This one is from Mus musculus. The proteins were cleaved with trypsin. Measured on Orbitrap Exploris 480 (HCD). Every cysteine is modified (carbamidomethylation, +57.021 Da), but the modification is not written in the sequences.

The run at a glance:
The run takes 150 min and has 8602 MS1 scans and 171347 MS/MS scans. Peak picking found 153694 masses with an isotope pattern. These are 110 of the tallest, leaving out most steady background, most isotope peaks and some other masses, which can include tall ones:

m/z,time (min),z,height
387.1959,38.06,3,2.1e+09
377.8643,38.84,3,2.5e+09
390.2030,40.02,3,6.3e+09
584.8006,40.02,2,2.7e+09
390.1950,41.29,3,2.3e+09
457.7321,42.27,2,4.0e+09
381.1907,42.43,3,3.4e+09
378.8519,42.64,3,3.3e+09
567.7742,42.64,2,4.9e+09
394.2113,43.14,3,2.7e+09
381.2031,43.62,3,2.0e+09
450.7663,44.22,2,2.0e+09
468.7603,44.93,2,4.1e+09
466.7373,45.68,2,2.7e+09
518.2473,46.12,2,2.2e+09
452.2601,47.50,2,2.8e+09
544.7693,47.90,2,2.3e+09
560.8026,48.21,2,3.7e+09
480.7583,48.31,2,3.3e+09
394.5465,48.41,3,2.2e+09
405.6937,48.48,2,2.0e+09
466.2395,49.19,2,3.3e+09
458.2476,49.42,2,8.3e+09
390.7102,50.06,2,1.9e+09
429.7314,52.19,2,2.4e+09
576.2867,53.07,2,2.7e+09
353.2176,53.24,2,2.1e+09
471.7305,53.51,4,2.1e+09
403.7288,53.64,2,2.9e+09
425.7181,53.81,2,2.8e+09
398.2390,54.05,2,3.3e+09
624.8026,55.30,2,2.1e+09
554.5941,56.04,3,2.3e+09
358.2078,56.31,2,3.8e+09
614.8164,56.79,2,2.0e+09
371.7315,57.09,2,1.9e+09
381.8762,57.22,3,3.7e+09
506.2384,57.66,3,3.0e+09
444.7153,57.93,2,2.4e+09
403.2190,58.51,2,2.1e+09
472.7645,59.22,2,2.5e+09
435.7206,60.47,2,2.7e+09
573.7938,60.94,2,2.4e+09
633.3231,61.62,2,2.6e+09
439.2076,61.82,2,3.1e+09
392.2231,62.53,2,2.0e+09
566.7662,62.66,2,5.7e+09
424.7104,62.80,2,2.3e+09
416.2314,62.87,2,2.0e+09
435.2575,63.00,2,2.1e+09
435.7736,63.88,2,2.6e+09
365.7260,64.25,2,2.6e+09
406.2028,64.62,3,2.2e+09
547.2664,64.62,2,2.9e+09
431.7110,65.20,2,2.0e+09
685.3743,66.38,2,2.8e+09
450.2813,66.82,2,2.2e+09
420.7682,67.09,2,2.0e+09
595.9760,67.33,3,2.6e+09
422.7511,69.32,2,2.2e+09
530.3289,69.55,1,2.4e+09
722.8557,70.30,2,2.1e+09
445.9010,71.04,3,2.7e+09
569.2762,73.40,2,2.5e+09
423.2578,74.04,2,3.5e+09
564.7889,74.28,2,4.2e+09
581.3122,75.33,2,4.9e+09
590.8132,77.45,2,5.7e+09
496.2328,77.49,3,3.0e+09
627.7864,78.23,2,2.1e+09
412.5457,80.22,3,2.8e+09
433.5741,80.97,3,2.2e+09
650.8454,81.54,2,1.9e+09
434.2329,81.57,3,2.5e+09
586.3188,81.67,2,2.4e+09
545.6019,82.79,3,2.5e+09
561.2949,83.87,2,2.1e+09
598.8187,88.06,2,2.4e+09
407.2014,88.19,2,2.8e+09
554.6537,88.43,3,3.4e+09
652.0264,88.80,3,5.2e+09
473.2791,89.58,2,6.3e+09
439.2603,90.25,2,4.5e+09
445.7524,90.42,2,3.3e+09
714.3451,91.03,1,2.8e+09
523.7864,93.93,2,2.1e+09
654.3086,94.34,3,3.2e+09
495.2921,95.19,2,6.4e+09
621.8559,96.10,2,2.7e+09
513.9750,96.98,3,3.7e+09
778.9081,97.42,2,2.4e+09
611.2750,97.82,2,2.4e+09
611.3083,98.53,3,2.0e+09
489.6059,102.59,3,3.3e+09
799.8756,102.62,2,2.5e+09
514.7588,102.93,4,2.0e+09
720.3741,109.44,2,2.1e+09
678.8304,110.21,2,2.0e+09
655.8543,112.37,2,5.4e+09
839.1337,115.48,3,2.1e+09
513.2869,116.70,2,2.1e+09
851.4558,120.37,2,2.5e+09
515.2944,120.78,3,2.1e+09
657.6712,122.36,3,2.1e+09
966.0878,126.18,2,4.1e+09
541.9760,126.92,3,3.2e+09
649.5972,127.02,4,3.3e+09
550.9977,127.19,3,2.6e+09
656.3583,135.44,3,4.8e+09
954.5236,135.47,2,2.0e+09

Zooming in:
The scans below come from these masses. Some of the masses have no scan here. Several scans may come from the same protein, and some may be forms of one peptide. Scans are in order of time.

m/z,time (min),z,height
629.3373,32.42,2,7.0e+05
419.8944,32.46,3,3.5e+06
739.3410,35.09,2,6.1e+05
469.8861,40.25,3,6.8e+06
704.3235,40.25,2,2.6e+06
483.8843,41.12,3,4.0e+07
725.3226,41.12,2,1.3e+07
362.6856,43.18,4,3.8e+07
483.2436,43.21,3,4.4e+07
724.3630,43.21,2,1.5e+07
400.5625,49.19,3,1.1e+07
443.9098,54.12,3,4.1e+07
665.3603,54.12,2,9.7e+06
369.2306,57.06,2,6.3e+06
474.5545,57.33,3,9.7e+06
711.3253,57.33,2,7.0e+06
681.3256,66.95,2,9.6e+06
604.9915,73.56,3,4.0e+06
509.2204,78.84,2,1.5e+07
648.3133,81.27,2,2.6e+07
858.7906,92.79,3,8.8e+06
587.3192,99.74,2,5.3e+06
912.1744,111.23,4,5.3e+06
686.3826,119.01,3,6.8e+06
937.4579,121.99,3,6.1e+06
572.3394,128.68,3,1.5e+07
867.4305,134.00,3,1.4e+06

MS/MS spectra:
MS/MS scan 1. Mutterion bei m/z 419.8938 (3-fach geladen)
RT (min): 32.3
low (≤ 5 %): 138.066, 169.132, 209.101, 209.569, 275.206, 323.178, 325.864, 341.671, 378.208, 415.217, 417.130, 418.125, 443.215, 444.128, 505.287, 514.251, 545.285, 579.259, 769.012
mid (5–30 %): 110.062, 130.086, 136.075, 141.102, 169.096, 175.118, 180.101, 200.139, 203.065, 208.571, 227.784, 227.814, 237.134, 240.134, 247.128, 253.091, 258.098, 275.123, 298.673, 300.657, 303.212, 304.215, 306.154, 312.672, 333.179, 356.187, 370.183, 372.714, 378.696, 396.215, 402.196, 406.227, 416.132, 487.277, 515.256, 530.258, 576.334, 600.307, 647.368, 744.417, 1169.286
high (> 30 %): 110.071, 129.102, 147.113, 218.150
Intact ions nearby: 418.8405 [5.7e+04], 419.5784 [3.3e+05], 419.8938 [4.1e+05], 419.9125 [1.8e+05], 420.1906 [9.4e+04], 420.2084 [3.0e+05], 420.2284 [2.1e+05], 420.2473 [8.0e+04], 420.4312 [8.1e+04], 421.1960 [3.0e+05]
Fragment assignments: 147.113 (y1 +K), 218.150 (y2 +A), 406.227 (y4 +ST), 505.287 (y5 +V), 576.334 (y6 +A), 647.368 (y7 +A), 744.417 (y8 +P), 372.714 (y8(2+)), 545.285 (y11(2+) +AHH), 396.215 (y12(3+) +P), 169.096 (b2 +AP), 240.134 (b3 +A), 514.251 (b5 +HH), 306.154 (b6(2+) +P), 341.671 (b7(2+) +A), 129.102 (y1-H2O), 130.086 (y1-NH3), 200.139 (y2-H2O), 487.277 (y5-H2O), 141.102 (a2), 209.101 (int. AH), 247.128 (int. HH-CO), 275.123 (int. HH), 443.215 (int. PAHH), 110.071 (Imm-H)
Rank 1: APAHHPAAVSTAK
Reliability: 99%
Other candidates: none found
Source protein: RRP12-like protein (Rrp12, Q6P5B0)

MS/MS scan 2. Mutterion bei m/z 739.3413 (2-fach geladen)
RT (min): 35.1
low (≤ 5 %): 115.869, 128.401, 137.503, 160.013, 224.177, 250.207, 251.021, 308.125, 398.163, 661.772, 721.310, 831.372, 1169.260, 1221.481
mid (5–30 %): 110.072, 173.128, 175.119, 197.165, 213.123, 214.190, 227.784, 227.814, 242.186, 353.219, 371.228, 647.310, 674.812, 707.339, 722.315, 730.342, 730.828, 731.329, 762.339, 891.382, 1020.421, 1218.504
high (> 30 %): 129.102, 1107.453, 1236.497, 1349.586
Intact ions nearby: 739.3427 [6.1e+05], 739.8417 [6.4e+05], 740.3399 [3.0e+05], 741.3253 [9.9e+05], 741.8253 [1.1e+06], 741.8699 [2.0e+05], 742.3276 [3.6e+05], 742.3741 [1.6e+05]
Fragment assignments: 175.119 (y1 +R), 647.310 (y5), 762.339 (y6 +D), 891.382 (y7 +E), 1020.421 (y8 +E), 1107.453 (y9 +S), 1236.497 (y10 +E), 1349.586 (y11 +I), 242.186 (b2 +KI), 371.228 (b3 +E), 831.372 (b7), 224.177 (b2-H2O), 353.219 (b3-H2O), 214.190 (a2), 730.342 (prec-H2O(2+)), 730.828 (prec-NH3(2+)), 731.329 (prec-NH3(2+)+i)
Rank 1: KIESEEDTNQER
Reliability: 99%
Other candidates: none found
Source protein: Golgi phosphoprotein 3-like (Golph3l, Q8R088)

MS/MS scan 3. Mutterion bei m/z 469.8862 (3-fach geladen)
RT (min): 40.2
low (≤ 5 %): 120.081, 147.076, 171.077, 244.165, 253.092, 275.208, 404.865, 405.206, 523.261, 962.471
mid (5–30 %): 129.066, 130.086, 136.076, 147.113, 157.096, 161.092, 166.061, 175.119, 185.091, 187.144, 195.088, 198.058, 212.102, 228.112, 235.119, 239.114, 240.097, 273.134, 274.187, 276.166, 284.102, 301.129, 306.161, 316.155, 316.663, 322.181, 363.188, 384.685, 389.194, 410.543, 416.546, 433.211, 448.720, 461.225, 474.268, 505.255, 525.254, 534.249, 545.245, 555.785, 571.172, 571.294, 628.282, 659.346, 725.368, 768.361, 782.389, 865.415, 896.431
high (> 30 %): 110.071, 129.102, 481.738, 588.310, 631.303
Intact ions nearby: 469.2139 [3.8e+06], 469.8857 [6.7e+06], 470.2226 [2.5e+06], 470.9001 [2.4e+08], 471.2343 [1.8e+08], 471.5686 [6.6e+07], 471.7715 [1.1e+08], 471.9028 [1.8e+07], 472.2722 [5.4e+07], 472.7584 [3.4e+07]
Fragment assignments: 175.119 (y1 +R), 276.166 (y2 +T), 405.206 (y3 +E), 534.249 (y4 +E), 631.303 (y5 +P), 316.155 (y5(2+)), 768.361 (y6 +H), 384.685 (y6(2+)), 865.415 (y7 +P), 433.211 (y7(2+)), 962.471 (y8 +P), 481.738 (y8(2+)), 525.254 (y9(2+) +S), 240.097 (b2-H2O), 157.096 (int. SP-CO), 185.091 (int. SP), 235.119 (int. PH), 110.071 (Imm-H)
Rank 1: EQTSPPHPEETR
Reliability: 99%
Other candidates: none found
Source protein: Zinc transporter ZIP1 (Slc39a1, Q9QZ03)

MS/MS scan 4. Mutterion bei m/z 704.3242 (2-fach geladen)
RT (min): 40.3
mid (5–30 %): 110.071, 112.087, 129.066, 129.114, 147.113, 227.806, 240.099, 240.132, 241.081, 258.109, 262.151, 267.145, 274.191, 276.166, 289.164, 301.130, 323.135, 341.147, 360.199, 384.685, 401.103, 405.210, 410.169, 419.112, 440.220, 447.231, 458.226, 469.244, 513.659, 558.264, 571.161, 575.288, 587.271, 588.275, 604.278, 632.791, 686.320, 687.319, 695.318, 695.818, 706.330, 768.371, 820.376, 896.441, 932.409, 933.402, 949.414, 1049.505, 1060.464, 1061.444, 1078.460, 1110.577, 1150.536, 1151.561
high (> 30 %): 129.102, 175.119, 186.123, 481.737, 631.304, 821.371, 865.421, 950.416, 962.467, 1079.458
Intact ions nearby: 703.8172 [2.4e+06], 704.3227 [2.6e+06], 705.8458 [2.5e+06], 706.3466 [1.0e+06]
The same neutral mass as scan 3, in a different charge state and at about the same time. The peaks in common include that scan's y2, y3, y5, y6, y6(2+), y7, y8 and y8(2+).
Fragment assignments: 175.119 (y1 +R), 276.166 (y2 +T), 405.210 (y3 +E), 631.304 (y5 +PE), 768.371 (y6 +H), 384.685 (y6(2+)), 865.421 (y7 +P), 962.467 (y8 +P), 481.737 (y8(2+)), 1049.505 (y9 +S), 1150.536 (y10 +T), 258.109 (b2 +EQ), 240.099 (b2-H2O), 241.081 (b2-NH3), 341.147 (b3-H2O), 695.318 (prec-H2O(2+)), 695.818 (prec-NH3(2+)), 558.264 (int. PPHPE), 110.071 (Imm-H), 112.087 (Imm-R-NH3), 129.114 (Imm-R)
Rank 1: EQTSPPHPEETR
Reliability: 99%
Other candidates: none found
Source protein: Zinc transporter ZIP1 (Slc39a1, Q9QZ03)

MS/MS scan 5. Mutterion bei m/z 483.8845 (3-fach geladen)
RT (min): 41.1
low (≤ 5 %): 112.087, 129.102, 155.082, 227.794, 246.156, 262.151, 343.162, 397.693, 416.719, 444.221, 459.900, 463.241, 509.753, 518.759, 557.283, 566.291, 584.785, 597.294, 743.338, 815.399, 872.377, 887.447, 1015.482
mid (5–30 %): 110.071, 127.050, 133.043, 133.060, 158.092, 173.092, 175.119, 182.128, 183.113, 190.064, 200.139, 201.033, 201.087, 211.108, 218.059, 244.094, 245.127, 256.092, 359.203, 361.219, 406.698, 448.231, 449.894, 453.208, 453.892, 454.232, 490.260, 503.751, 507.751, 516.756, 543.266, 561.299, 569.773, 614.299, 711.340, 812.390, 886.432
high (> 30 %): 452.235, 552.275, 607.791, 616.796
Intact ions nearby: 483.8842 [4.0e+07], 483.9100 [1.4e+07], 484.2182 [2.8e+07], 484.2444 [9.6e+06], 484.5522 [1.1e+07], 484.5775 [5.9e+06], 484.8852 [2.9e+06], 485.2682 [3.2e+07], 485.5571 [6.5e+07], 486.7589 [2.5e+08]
Fragment assignments: 175.119 (y1 +R), 262.151 (y2 +S), 361.219 (y3 +V), 490.260 (y4 +E), 561.299 (y5 +A), 359.203 (y6(2+) +R), 416.719 (y7(2+) +D), 452.235 (y8(2+) +A), 516.756 (y9(2+) +E), 552.275 (y10(2+) +A), 616.796 (y11(2+) +E), 218.059 (b2 +GC), 158.092 (y1-NH3), 245.127 (y2-NH3), 815.399 (y7-NH3), 886.432 (y8-NH3), 1015.482 (y9-NH3), 507.751 (y9-H2O(2+)), 543.266 (y10-H2O(2+)), 607.791 (y11-H2O(2+)), 190.064 (a2), 173.092 (int. EA-CO), 201.087 (int. EA), 112.087 (Imm-R-NH3), 133.043 (Imm-C(cam))
Rank 1: GCEAEADRAEVSR
Reliability: 99%
Other candidates: none found
Source protein: RRP12-like protein (Rrp12, Q6P5B0)

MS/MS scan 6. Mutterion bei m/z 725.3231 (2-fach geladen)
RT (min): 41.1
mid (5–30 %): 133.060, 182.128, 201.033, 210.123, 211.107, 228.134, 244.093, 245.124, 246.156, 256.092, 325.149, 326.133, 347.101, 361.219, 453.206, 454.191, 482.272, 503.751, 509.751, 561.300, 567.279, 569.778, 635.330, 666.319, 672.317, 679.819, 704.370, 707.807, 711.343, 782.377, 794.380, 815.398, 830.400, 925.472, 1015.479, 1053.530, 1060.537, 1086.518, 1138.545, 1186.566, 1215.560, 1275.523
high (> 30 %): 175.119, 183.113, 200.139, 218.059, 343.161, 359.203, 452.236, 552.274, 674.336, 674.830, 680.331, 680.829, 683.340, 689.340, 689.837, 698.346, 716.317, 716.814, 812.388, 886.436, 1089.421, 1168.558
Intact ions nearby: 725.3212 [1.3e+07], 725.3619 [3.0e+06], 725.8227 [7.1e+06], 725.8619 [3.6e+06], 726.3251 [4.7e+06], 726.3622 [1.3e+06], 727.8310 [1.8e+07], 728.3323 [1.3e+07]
The same neutral mass as scan 5, in a different charge state and at about the same time. Recurring here: that scan's b2, y1, y3, y5, y6(2+), y8(2+) and y10(2+).
Fragment assignments: 175.119 (y1 +R), 361.219 (y3 +VS), 561.300 (y5 +AE), 359.203 (y6(2+) +R), 452.236 (y8(2+) +AD), 552.274 (y10(2+) +AE), 218.059 (b2 +GC), 347.101 (b3 +E), 1089.421 (b10), 1275.523 (b12 +VS), 245.124 (y2-NH3), 815.398 (y7-NH3), 886.436 (y8-NH3), 1015.479 (y9-NH3), 1086.518 (y10-NH3), 1215.560 (y11-NH3), 716.317 (prec-H2O(2+)), 716.814 (prec-NH3(2+))
Rank 1: GCEAEADRAEVSR
Reliability: 99%
Other candidates: none found
Source protein: RRP12-like protein (Rrp12, Q6P5B0)

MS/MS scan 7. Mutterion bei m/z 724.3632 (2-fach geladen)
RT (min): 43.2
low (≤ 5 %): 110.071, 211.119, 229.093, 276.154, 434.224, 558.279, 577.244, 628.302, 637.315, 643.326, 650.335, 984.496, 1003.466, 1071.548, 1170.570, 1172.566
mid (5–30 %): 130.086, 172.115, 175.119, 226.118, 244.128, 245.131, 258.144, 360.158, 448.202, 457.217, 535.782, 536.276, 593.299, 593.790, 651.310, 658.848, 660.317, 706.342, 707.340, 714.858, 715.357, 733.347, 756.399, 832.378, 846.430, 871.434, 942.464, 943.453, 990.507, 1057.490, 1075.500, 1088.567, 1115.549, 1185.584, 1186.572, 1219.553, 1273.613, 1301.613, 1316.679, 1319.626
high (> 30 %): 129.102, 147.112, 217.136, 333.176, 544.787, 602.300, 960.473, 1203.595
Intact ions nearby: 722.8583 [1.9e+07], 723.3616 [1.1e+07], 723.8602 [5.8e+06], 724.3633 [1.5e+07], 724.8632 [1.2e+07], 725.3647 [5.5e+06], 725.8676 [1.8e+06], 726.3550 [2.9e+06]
Fragment assignments: 147.112 (y1 +K), 276.154 (y2 +E), 333.176 (y3 +G), 448.202 (y4 +D), 577.244 (y5 +E), 733.347 (y6 +R), 846.430 (y7 +L), 960.473 (y8 +N), 1088.567 (y9 +K), 544.787 (y9(2+)), 1203.595 (y10 +D), 1316.679 (y11 +I), 658.848 (y11(2+)), 245.131 (b2 +MI), 360.158 (b3 +D), 602.300 (b5 +KN), 1115.549 (b9), 558.279 (b9(2+)), 1172.566 (b10 +G), 1301.613 (b11 +E), 651.310 (b11(2+)), 129.102 (y1-H2O), 130.086 (y1-NH3), 258.144 (y2-H2O), 942.464 (y8-H2O), 943.453 (y8-NH3), 1071.548 (y9-NH3), 535.782 (y9-H2O(2+)), 536.276 (y9-NH3(2+)), 1185.584 (y10-H2O), 1186.572 (y10-NH3), 593.299 (y10-H2O(2+)), 593.790 (y10-NH3(2+)), 650.335 (y11-NH3(2+)), 217.136 (a2), 1273.613 (a11), 715.357 (prec-H2O(2+)), 244.128 (int. DK)
Rank 1: MIDKNLREDGEK
Reliability: 99%
Other candidates: none found
Source protein: Guanine nucleotide-binding protein G(i) subunit alpha-2 (Gnai2, P08752)

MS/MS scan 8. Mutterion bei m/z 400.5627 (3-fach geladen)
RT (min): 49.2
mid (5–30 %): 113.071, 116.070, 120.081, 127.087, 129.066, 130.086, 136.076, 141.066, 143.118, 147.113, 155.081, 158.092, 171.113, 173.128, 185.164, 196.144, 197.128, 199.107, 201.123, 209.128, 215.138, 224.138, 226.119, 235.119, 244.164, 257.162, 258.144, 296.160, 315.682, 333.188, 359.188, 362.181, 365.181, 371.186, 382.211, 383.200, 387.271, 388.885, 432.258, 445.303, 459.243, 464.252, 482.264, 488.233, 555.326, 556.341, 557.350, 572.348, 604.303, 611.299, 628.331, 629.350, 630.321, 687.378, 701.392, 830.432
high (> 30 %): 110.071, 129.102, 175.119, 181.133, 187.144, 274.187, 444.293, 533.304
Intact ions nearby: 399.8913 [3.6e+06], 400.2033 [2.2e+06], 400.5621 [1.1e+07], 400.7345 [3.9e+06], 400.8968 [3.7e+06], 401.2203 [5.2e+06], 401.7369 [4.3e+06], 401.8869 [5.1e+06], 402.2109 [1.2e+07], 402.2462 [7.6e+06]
Fragment assignments: 175.119 (y1 +R), 274.187 (y2 +V), 387.271 (y3 +L), 444.293 (y4 +G), 572.348 (y5 +Q), 701.392 (y6 +E), 830.432 (y7 +E), 628.331 (b5), 158.092 (y1-NH3), 257.162 (y2-NH3), 555.326 (y5-NH3), 224.138 (b2-H2O), 482.264 (b4-NH3), 611.299 (b5-NH3)
Rank 1: QLKEEQGLVR
Reliability: 99%
Other candidates: none found
Source protein: rRNA-processing protein UTP23 homolog (Utp23, Q9CX11)

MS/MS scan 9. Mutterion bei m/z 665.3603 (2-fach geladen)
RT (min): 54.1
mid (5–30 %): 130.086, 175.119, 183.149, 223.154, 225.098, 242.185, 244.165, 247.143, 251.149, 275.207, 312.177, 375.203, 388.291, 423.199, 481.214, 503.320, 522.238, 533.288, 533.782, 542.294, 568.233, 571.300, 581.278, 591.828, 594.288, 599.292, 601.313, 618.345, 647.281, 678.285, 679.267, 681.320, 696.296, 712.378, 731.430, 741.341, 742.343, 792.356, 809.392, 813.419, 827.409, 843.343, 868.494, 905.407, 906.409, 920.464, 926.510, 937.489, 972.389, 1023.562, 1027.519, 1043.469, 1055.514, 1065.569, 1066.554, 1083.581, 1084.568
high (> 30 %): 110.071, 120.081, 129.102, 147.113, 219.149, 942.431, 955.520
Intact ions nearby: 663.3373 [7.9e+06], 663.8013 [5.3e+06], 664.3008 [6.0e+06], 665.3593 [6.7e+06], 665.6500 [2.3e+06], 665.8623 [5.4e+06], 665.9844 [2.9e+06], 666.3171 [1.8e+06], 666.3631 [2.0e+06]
Fragment assignments: 147.113 (y1 +K), 275.207 (y2 +K), 388.291 (y3 +L), 503.320 (y4 +D), 618.345 (y5 +D), 731.430 (y6 +L), 868.494 (y7 +H), 955.520 (y8 +S), 1083.581 (y9 +Q), 542.294 (y9(2+)), 591.828 (y10(2+) +V), 247.143 (b2 +FV), 375.203 (b3 +Q), 599.292 (b5 +SH), 712.378 (b6 +L), 827.409 (b7 +D), 942.431 (b8 +D), 1055.514 (b9 +L), 129.102 (y1-H2O), 130.086 (y1-NH3), 601.313 (y5-NH3), 1065.569 (y9-H2O), 1066.554 (y9-NH3), 533.288 (y9-H2O(2+)), 533.782 (y9-NH3(2+)), 581.278 (b5-H2O), 809.392 (b7-H2O), 219.149 (a2), 571.300 (a5), 1027.519 (a9), 223.154 (int. HL-CO), 225.098 (int. SH), 242.185 (int. LK), 251.149 (int. HL), 110.071 (Imm-H), 120.081 (Imm-F)
Rank 1: FVQSHLDDLKK
Reliability: 99%
Other candidates: none found
Source protein: RRP12-like protein (Rrp12, Q6P5B0)

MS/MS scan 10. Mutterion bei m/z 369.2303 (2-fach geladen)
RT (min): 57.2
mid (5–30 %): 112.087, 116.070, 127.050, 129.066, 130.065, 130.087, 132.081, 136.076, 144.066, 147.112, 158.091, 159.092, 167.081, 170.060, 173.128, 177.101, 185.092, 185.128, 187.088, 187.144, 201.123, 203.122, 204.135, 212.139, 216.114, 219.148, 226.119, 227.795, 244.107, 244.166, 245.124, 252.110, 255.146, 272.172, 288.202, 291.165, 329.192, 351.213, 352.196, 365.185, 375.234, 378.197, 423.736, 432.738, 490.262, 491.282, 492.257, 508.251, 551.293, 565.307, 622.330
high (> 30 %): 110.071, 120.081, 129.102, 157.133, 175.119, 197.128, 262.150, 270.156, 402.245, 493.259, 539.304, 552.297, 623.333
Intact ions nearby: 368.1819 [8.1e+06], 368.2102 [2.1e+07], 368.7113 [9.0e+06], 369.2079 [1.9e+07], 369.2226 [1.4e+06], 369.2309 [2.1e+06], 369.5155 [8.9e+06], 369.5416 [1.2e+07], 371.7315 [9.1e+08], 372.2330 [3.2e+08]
Fragment assignments: 147.112 (y1 +K), 244.166 (y2 +P), 197.128 (b2 +VP), 129.102 (y1-H2O), 130.087 (y1-NH3)
Rank 1: VPSPLPK
Reliability: 85%
Other candidates: another sequence or form, probability 15%
Source protein: Ubiquitin-associated domain-containing protein 1 (Ubac1, Q8VDI7)

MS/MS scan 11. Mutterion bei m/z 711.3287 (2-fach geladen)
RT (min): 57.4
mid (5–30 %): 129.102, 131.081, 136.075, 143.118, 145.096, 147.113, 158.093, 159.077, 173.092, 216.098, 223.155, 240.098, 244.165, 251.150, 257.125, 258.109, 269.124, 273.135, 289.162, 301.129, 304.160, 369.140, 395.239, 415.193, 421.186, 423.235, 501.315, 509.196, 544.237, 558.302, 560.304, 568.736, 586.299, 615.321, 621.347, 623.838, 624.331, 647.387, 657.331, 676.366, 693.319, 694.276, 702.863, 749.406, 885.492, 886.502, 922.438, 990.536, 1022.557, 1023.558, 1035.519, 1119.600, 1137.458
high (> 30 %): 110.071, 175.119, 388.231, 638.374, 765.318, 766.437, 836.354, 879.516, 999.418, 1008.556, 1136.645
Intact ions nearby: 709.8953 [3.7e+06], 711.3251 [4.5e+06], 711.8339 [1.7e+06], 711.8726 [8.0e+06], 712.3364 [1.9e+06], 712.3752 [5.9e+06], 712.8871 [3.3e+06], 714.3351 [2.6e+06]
Fragment assignments: 175.119 (y1 +R), 421.186 (y3 +MD), 694.276 (y6 +ASD), 765.318 (y7 +A), 836.354 (y8 +A), 999.418 (y9 +Y), 568.736 (y10(2+) +H), 173.092 (b2 +TA), 423.235 (b4 +LH), 586.299 (b5 +Y), 657.331 (b6 +A), 158.093 (y1-NH3), 145.096 (a2), 395.239 (a4), 558.302 (a5), 110.071 (Imm-H), 136.075 (Imm-Y)
Rank 1: TALHYAAASDMDR
Reliability: 99%
Other candidates: none found
Source protein: Serine/threonine-protein phosphatase 6 regulatory ankyrin repeat subunit B (Ankrd44, B2RXR6)

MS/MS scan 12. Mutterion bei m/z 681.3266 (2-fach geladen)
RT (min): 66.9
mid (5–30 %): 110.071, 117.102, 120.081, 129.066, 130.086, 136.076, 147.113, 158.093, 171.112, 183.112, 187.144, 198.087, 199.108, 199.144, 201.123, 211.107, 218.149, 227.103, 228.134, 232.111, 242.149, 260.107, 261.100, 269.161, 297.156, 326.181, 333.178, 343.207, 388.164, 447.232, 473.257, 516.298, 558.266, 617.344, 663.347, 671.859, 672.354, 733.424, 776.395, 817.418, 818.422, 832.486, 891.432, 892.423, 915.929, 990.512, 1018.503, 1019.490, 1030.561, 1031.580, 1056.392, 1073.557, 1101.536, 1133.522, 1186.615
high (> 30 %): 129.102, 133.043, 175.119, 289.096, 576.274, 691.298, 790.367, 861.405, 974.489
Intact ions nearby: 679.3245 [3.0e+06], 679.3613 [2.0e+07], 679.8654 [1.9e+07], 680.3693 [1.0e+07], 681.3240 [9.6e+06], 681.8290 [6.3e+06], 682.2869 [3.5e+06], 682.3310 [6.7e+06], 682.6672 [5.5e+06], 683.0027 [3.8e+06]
Fragment assignments: 175.119 (y1 +R), 447.232 (y4 +NAS), 576.274 (y5 +E), 691.298 (y6 +D), 790.367 (y7 +V), 861.405 (y8 +A), 974.489 (y9 +L), 1073.557 (y10 +V), 129.066 (b2 +GA), 289.096 (b3 +C), 388.164 (b4 +V), 158.093 (y1-NH3), 558.266 (y5-H2O), 261.100 (a3), 171.112 (int. AV), 232.111 (int. CV-CO), 260.107 (int. CV), 133.043 (Imm-C(cam))
Rank 1: GACVLAVDENASR
Reliability: 99%
Other candidates: none found
Source protein: Serine/threonine-protein phosphatase 6 regulatory ankyrin repeat subunit B (Ankrd44, B2RXR6)

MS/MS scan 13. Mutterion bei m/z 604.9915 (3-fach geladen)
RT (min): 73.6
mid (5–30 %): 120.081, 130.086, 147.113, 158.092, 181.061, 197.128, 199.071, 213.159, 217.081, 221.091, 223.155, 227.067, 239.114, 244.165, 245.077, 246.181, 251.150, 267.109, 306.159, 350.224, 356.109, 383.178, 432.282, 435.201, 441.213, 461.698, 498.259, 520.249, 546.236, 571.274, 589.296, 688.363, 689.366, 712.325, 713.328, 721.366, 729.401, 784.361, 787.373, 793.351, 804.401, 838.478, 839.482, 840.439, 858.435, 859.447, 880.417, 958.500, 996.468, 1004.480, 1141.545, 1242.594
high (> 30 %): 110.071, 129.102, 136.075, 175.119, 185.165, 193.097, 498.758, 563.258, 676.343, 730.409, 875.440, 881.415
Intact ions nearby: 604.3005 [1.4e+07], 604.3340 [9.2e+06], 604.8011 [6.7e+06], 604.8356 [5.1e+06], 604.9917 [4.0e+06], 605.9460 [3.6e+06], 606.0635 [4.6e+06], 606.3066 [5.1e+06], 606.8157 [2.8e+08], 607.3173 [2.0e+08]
Fragment assignments: 147.113 (y1 +K), 246.181 (y2 +V), 432.282 (y4 +SV), 221.091 (b2 +GY), 129.102 (y1-H2O), 130.086 (y1-NH3), 689.366 (y14-NH3(2+)), 193.097 (a2), 110.071 (Imm-H), 136.075 (Imm-Y)
Rank 1: GYTPLHAAASNGQISVVK
Reliability: 60%
Other candidates: another sequence or form, probability 40%
Source protein: Serine/threonine-protein phosphatase 6 regulatory ankyrin repeat subunit B (Ankrd44, B2RXR6), if the peptide is right

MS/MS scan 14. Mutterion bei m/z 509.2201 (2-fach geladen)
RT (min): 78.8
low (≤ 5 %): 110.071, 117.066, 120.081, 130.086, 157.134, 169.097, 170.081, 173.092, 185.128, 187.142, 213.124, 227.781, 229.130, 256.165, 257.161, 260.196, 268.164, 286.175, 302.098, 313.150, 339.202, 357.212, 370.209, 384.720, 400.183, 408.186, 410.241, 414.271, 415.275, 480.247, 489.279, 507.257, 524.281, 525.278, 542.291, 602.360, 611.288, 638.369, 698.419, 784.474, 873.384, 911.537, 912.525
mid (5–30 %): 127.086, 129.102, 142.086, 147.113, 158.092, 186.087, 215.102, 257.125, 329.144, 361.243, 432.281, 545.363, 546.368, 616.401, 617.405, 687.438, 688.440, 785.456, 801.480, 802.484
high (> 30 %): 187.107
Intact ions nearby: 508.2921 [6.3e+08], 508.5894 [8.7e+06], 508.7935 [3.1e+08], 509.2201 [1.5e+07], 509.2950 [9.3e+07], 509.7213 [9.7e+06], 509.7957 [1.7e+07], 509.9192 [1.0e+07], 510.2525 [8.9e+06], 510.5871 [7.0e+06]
Fragment assignments: 147.113 (y1 +K), 480.247 (y4 +FGE), 611.288 (y5 +M), 873.384 (y7 +DF), 129.102 (y1-H2O), 130.086 (y1-NH3), 117.066 (a2), 120.081 (Imm-F)
Rank 1: GSDFMFGEK
Reliability: 90%
Other candidates: none found
Source protein: RRP12-like protein (Rrp12, Q6P5B0)

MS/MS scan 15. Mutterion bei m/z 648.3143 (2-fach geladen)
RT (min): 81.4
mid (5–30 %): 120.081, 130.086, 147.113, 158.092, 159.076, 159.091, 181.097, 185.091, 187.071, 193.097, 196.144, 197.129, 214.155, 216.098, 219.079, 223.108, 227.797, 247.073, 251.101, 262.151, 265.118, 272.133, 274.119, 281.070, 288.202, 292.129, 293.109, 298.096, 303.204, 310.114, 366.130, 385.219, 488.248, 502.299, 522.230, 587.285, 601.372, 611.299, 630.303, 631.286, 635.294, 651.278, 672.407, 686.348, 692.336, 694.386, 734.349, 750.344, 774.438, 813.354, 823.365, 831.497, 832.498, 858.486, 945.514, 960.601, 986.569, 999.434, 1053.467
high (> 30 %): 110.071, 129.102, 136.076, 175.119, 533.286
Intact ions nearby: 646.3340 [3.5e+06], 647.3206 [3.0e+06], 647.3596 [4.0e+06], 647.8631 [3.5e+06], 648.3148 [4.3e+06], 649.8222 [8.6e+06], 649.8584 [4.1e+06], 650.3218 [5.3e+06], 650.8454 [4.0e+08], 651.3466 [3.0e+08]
Fragment assignments: 175.119 (y1 +R), 262.151 (y2 +S), 488.248 (y4 +PE), 692.336 (y6 +GF), 1053.467 (y9 +TEM), 158.092 (y1-NH3), 214.155 (a2), 120.081 (Imm-F)
Rank 1: QLTEMGFPESR as its M+1 isotope
Reliability: 75%
Other candidates: another sequence or form, probability 25%
Source protein: Ubiquitin-associated domain-containing protein 1 (Ubac1, Q8VDI7), if the peptide is right

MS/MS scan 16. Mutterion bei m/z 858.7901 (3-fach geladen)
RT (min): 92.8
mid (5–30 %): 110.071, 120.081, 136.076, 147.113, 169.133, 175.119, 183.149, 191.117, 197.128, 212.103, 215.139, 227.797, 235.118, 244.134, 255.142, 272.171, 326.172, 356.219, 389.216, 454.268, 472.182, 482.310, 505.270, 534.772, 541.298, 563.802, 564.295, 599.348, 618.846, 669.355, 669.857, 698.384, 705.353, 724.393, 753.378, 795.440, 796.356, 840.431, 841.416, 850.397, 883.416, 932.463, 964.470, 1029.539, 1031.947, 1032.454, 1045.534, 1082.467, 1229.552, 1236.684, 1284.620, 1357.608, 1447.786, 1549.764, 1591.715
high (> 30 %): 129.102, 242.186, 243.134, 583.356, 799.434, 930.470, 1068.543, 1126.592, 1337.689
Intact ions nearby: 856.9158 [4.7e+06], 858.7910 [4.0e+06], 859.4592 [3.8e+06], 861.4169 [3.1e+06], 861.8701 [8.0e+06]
Fragment assignments: 175.119 (y1 +R), 272.171 (y2 +P), 482.310 (y4 +PI), 583.356 (y5 +T), 698.384 (y6 +D), 799.434 (y7 +T), 930.470 (y8 +M), 1029.539 (y9 +V), 1126.592 (y10 +P), 563.802 (y10(2+)), 1337.689 (y12 +PN), 669.355 (y12(2+)), 1549.764 (y14 +PD), 1045.534 (y19(2+)), 243.134 (b2 +LE), 356.219 (b3 +L), 1236.684 (b11), 618.846 (b11(2+)), 1447.786 (b13 +PN), 724.393 (b13(2+)), 255.142 (y2-NH3), 215.139 (a2), 169.133 (int. PV-CO), 197.128 (int. PV), 212.103 (int. PN), 242.186 (int. LK), 326.172 (int. PID), 454.268 (int. KPID), 541.298 (int. PIDKS), 669.857 (y12(2+)+i)
Rank 1: LELKPIDKSPDPNPVMTDTPIPR as its M+1 isotope
Reliability: 99%
Other candidates: none found
Source protein: Neogenin (Neo1, P97798)

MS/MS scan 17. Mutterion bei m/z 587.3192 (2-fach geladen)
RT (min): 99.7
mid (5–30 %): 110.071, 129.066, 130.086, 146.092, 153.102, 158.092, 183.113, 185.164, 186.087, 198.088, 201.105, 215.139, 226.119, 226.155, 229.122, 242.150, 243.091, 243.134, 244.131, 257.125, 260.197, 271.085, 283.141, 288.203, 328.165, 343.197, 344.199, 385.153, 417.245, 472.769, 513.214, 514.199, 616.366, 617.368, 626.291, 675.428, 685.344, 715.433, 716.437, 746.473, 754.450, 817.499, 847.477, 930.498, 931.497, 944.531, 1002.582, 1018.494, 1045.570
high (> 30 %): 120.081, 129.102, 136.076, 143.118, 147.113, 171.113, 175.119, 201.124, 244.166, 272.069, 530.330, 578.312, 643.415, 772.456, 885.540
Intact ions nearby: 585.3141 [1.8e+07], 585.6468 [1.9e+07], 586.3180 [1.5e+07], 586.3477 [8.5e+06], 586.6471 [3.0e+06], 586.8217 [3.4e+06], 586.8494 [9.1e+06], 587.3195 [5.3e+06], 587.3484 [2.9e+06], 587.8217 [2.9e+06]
Fragment assignments: 175.119 (y1 +R), 417.245 (y3 +LE), 530.330 (y4 +L), 643.415 (y5 +L), 772.456 (y6 +E), 885.540 (y7 +L), 1045.570 (y8 +C), 158.092 (y1-NH3), 754.450 (y6-H2O), 271.085 (b2-H2O), 272.069 (b2-NH3), 385.153 (b3-NH3), 513.214 (b4-H2O), 514.199 (b4-NH3), 626.291 (b5-H2O), 578.312 (prec-H2O(2+))
Rank 1: QCLELLLER
Reliability: 99%
Other candidates: none found
Source protein: Serine/threonine-protein phosphatase 6 regulatory ankyrin repeat subunit B (Ankrd44, B2RXR6)

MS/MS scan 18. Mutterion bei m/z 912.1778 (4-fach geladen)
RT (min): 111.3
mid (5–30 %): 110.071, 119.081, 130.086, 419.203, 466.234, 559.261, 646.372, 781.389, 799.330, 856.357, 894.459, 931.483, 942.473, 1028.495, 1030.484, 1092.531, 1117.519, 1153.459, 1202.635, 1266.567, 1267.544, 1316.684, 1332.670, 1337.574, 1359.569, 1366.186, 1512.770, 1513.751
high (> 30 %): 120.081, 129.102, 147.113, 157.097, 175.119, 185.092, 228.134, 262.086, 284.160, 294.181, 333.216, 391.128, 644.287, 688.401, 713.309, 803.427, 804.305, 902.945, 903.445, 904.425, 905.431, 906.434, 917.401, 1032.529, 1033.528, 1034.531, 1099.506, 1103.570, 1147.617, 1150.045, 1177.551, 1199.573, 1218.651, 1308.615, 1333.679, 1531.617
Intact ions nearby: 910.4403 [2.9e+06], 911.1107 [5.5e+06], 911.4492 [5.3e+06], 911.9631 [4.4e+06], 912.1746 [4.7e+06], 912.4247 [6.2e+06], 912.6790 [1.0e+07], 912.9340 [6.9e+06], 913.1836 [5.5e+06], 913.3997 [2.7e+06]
Fragment assignments: 147.113 (y1 +K), 333.216 (y3 +SV), 688.401 (y6 +QNL), 803.427 (y7 +D), 931.483 (y8 +Q), 1032.529 (y9 +T), 1103.570 (y10 +A), 1202.635 (y11 +V), 1512.770 (y13 +YF), 942.473 (y16(2+) +PHH), 1092.531 (y19(2+) +EGN), 1150.045 (y20(2+) +D), 1199.573 (y21(2+) +V), 1308.615 (y23(2+) +SM), 185.092 (b2 +SP), 284.160 (b3 +V), 644.287 (b7), 917.401 (b9 +CL), 1030.484 (b10 +L), 1117.519 (b11 +S), 129.102 (y1-H2O), 130.086 (y1-NH3), 1332.670 (y12-NH3), 1099.506 (b11-H2O), 157.097 (a2), 228.134 (int. NL), 110.071 (Imm-H), 120.081 (Imm-F)
Rank 1: SPVSGSECLLSMVDEGNPHHYFVATQDQNLSVK
Reliability: 99%
Other candidates: none found
Source protein: rRNA-processing protein UTP23 homolog (Utp23, Q9CX11)

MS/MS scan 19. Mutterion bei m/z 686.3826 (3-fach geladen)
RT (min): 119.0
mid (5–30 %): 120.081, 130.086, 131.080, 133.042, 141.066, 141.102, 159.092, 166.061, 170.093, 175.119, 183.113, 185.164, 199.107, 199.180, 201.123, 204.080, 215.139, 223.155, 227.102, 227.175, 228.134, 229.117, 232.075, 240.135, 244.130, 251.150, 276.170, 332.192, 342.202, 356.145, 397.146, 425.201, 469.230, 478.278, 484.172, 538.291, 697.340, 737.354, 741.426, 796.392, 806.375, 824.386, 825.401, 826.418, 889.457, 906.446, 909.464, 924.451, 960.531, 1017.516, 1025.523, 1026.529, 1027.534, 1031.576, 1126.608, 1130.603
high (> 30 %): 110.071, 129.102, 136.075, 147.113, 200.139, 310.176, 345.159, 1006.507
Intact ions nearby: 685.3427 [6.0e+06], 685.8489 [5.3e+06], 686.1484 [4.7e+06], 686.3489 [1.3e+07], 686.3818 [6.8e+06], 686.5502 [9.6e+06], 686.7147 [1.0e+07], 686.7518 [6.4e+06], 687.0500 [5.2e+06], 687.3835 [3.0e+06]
Fragment assignments: 147.113 (y1 +K), 332.192 (y3 +NA), 889.457 (y8), 1017.516 (y9 +Q), 1130.603 (y10 +I), 232.075 (b2 +CA), 345.159 (b3 +L), 129.102 (y1-H2O), 130.086 (y1-NH3), 200.139 (y2-H2O), 201.123 (y2-NH3), 133.042 (a1), 204.080 (a2), 342.202 (int. ILD)
Rank 1: CALLILDKIQDESLINAK
Reliability: 90%
Other candidates: none found
Source protein: Serine/threonine-protein phosphatase 6 regulatory ankyrin repeat subunit B (Ankrd44, B2RXR6)
Likely interfering peptide: NIIHGSDSVESAEKEIHLWFKPEELIDYK/5 at m/z 686.15, with 228.134 (b2), 310.176 (y2), 425.201 (y3), 478.278 (b4), 737.354 (b7), 824.386 (b8), 1006.507 (y8)

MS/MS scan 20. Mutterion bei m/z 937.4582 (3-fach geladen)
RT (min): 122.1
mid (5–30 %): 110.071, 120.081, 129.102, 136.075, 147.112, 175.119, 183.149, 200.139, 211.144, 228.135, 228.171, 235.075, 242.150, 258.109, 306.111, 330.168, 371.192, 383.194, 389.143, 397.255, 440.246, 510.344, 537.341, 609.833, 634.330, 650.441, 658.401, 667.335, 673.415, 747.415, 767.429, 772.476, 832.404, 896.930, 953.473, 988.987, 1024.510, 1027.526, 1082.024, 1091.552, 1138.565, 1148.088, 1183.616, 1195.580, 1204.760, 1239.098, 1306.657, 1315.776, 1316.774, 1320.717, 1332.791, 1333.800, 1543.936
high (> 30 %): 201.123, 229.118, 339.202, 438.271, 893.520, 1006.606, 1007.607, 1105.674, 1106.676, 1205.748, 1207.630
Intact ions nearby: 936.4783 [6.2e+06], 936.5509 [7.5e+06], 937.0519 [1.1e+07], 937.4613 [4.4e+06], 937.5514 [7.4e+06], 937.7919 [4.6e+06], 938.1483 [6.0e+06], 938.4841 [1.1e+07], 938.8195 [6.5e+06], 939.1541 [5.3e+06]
Fragment assignments: 175.119 (y1 +R), 673.415 (y6), 609.833 (y11(2+)), 832.404 (y16(2+)), 896.930 (y17(2+) +E), 953.473 (y18(2+) +I), 988.987 (y19(2+) +A), 1024.510 (y20(2+) +A), 1082.024 (y21(2+) +D), 1138.565 (y22(2+) +L), 1195.580 (y23(2+) +N), 1239.098 (y24(2+) +S), 136.075 (Imm-Y)
Rank 1: YGISNLDAAIEGASDDMTVVDAASLRR
Reliability: 90%
Other candidates: none found
Source protein: Mitochondrial fission factor (Mff, Q6PCP5)
Likely interfering peptide: DITPLQVVLPNTALHLK/2 at m/z 936.55, with 147.112 (y1), 229.118 (b2), 330.168 (b3), 397.255 (y3), 510.344 (y4), 767.429 (b7), 893.520 (y8), 1006.606 (y9), 1105.674 (y10)

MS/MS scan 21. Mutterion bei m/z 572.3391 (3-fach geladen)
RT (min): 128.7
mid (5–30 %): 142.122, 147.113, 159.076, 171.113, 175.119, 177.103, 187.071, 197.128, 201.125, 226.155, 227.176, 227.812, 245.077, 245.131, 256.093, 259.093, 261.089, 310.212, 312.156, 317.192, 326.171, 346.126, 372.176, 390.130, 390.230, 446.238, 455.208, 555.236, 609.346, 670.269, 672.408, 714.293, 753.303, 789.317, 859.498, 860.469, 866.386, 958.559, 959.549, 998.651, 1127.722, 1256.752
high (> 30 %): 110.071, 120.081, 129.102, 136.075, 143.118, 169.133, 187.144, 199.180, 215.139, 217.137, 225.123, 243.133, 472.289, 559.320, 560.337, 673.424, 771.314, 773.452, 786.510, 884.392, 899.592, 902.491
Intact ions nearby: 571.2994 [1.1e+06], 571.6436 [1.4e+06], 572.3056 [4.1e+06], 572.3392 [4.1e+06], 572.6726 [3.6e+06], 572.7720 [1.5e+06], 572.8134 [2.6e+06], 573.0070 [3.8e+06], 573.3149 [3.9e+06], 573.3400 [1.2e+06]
Fragment assignments: 147.113 (y1 +K), 390.230 (y3 +KD), 560.337 (y5 +GL), 673.424 (y6 +L), 786.510 (y7 +L), 899.592 (y8 +L), 998.651 (y9 +V), 1127.722 (y10 +E), 1256.752 (y11 +E), 215.139 (b2 +LT), 129.102 (y1-H2O), 197.128 (b2-H2O), 310.212 (b3-H2O), 187.144 (a2), 390.130 (int. MEE)
Rank 1: LTLMEEVLLLGLKDK
Reliability: 99%
Other candidates: none found
Source protein: Golgi phosphoprotein 3-like (Golph3l, Q8R088)

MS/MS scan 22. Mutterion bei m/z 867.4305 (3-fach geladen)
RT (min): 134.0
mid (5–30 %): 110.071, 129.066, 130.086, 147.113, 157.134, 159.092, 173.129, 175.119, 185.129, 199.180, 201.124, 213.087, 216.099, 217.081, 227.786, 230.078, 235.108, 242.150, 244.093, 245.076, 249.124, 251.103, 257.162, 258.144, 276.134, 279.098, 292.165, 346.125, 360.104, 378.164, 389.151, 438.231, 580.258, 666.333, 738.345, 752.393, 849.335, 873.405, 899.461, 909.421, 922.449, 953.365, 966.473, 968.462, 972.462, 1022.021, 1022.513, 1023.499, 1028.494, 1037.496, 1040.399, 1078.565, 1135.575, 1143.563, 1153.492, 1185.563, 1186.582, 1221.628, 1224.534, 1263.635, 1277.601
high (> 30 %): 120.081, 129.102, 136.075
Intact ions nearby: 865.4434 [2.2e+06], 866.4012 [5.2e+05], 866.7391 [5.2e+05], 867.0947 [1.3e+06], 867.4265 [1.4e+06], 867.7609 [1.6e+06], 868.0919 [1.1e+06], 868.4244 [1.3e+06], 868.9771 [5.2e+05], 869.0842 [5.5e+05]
Fragment assignments: 147.113 (y1 +K), 580.258 (y4 +CCL), 953.365 (y7 +EED), 1040.399 (y8 +S), 1153.492 (y9 +L), 1224.534 (y10 +A), 666.333 (b6), 909.421 (b8 +NE), 1022.513 (b9 +L), 1135.575 (b10 +L), 1263.635 (b11 +Q), 129.102 (y1-H2O), 130.086 (y1-NH3), 346.125 (int. SEE), 110.071 (Imm-H), 159.092 (Imm-W)
Rank 1: GHATWLNELLQIALSEEDCCLK
Reliability: 90%
Other candidates: none found
Source protein: Serine/threonine-protein phosphatase 6 regulatory ankyrin repeat subunit B (Ankrd44, B2RXR6)

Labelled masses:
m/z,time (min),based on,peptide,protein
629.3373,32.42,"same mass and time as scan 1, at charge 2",APAHHPAAVSTAK,Rrp12
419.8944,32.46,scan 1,APAHHPAAVSTAK,Rrp12
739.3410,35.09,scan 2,KIESEEDTNQER,Golph3l
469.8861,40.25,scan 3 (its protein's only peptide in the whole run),EQTSPPHPEETR,Slc39a1 (rests on one peptide)
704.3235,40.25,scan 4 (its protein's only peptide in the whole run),EQTSPPHPEETR,Slc39a1 (rests on one peptide)
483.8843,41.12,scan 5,GCEAEADRAEVSR,Rrp12
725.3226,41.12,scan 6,GCEAEADRAEVSR,Rrp12
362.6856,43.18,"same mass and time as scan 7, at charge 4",MIDKNLREDGEK,Gnai2
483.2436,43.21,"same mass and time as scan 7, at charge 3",MIDKNLREDGEK,Gnai2
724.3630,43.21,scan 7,MIDKNLREDGEK,Gnai2
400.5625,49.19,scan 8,QLKEEQGLVR,Utp23
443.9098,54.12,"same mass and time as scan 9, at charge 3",FVQSHLDDLKK,Rrp12
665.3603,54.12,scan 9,FVQSHLDDLKK,Rrp12
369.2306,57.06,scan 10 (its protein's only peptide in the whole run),VPSPLPK,Ubac1 (rests on one peptide)
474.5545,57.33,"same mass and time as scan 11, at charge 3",TALHYAAASDMDR,Ankrd44
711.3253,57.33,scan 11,TALHYAAASDMDR,Ankrd44
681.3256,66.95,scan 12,GACVLAVDENASR,Ankrd44
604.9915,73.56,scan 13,GYTPLHAAASNGQISVVK (uncertain),"Ankrd44, if the peptide is right"
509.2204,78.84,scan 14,GSDFMFGEK,Rrp12
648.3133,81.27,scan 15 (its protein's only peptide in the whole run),QLTEMGFPESR as its M+1 isotope (uncertain),"Ubac1, if the peptide is right (rests on one peptide)"
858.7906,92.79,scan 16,LELKPIDKSPDPNPVMTDTPIPR as its M+1 isotope,Neo1
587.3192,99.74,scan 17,QCLELLLER,Ankrd44
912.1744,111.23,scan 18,SPVSGSECLLSMVDEGNPHHYFVATQDQNLSVK,Utp23
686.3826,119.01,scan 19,CALLILDKIQDESLINAK,Ankrd44
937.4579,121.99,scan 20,YGISNLDAAIEGASDDMTVVDAASLRR,Mff
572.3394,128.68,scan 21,LTLMEEVLLLGLKDK,Golph3l
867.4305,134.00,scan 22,GHATWLNELLQIALSEEDCCLK,Ankrd44

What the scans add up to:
- Scans 1, 5, 6, 9 and 14: 4 peptides of RRP12-like protein (Rrp12, Q6P5B0). These scans cover residues 266-287, 673-685 and 810-820 of its 1295 residues.
- Scans 2 and 21: 2 peptides of Golgi phosphoprotein 3-like (Golph3l, Q8R088). These scans cover residues 20-31 and 46-60 of its 285 residues.
- Scans 8 and 18: 2 peptides of rRNA-processing protein UTP23 homolog (Utp23, Q9CX11). These scans cover residues 96-128 and 177-186 of its 249 residues.
- Scans 11, 12, 17, 19 and 22: 5 peptides of Serine/threonine-protein phosphatase 6 regulatory ankyrin repeat subunit B (Ankrd44, B2RXR6). These scans cover residues 473-485, 546-554, 747-768, 921-938 and 965-977 of its 993 residues. Scan 13 may belong here too.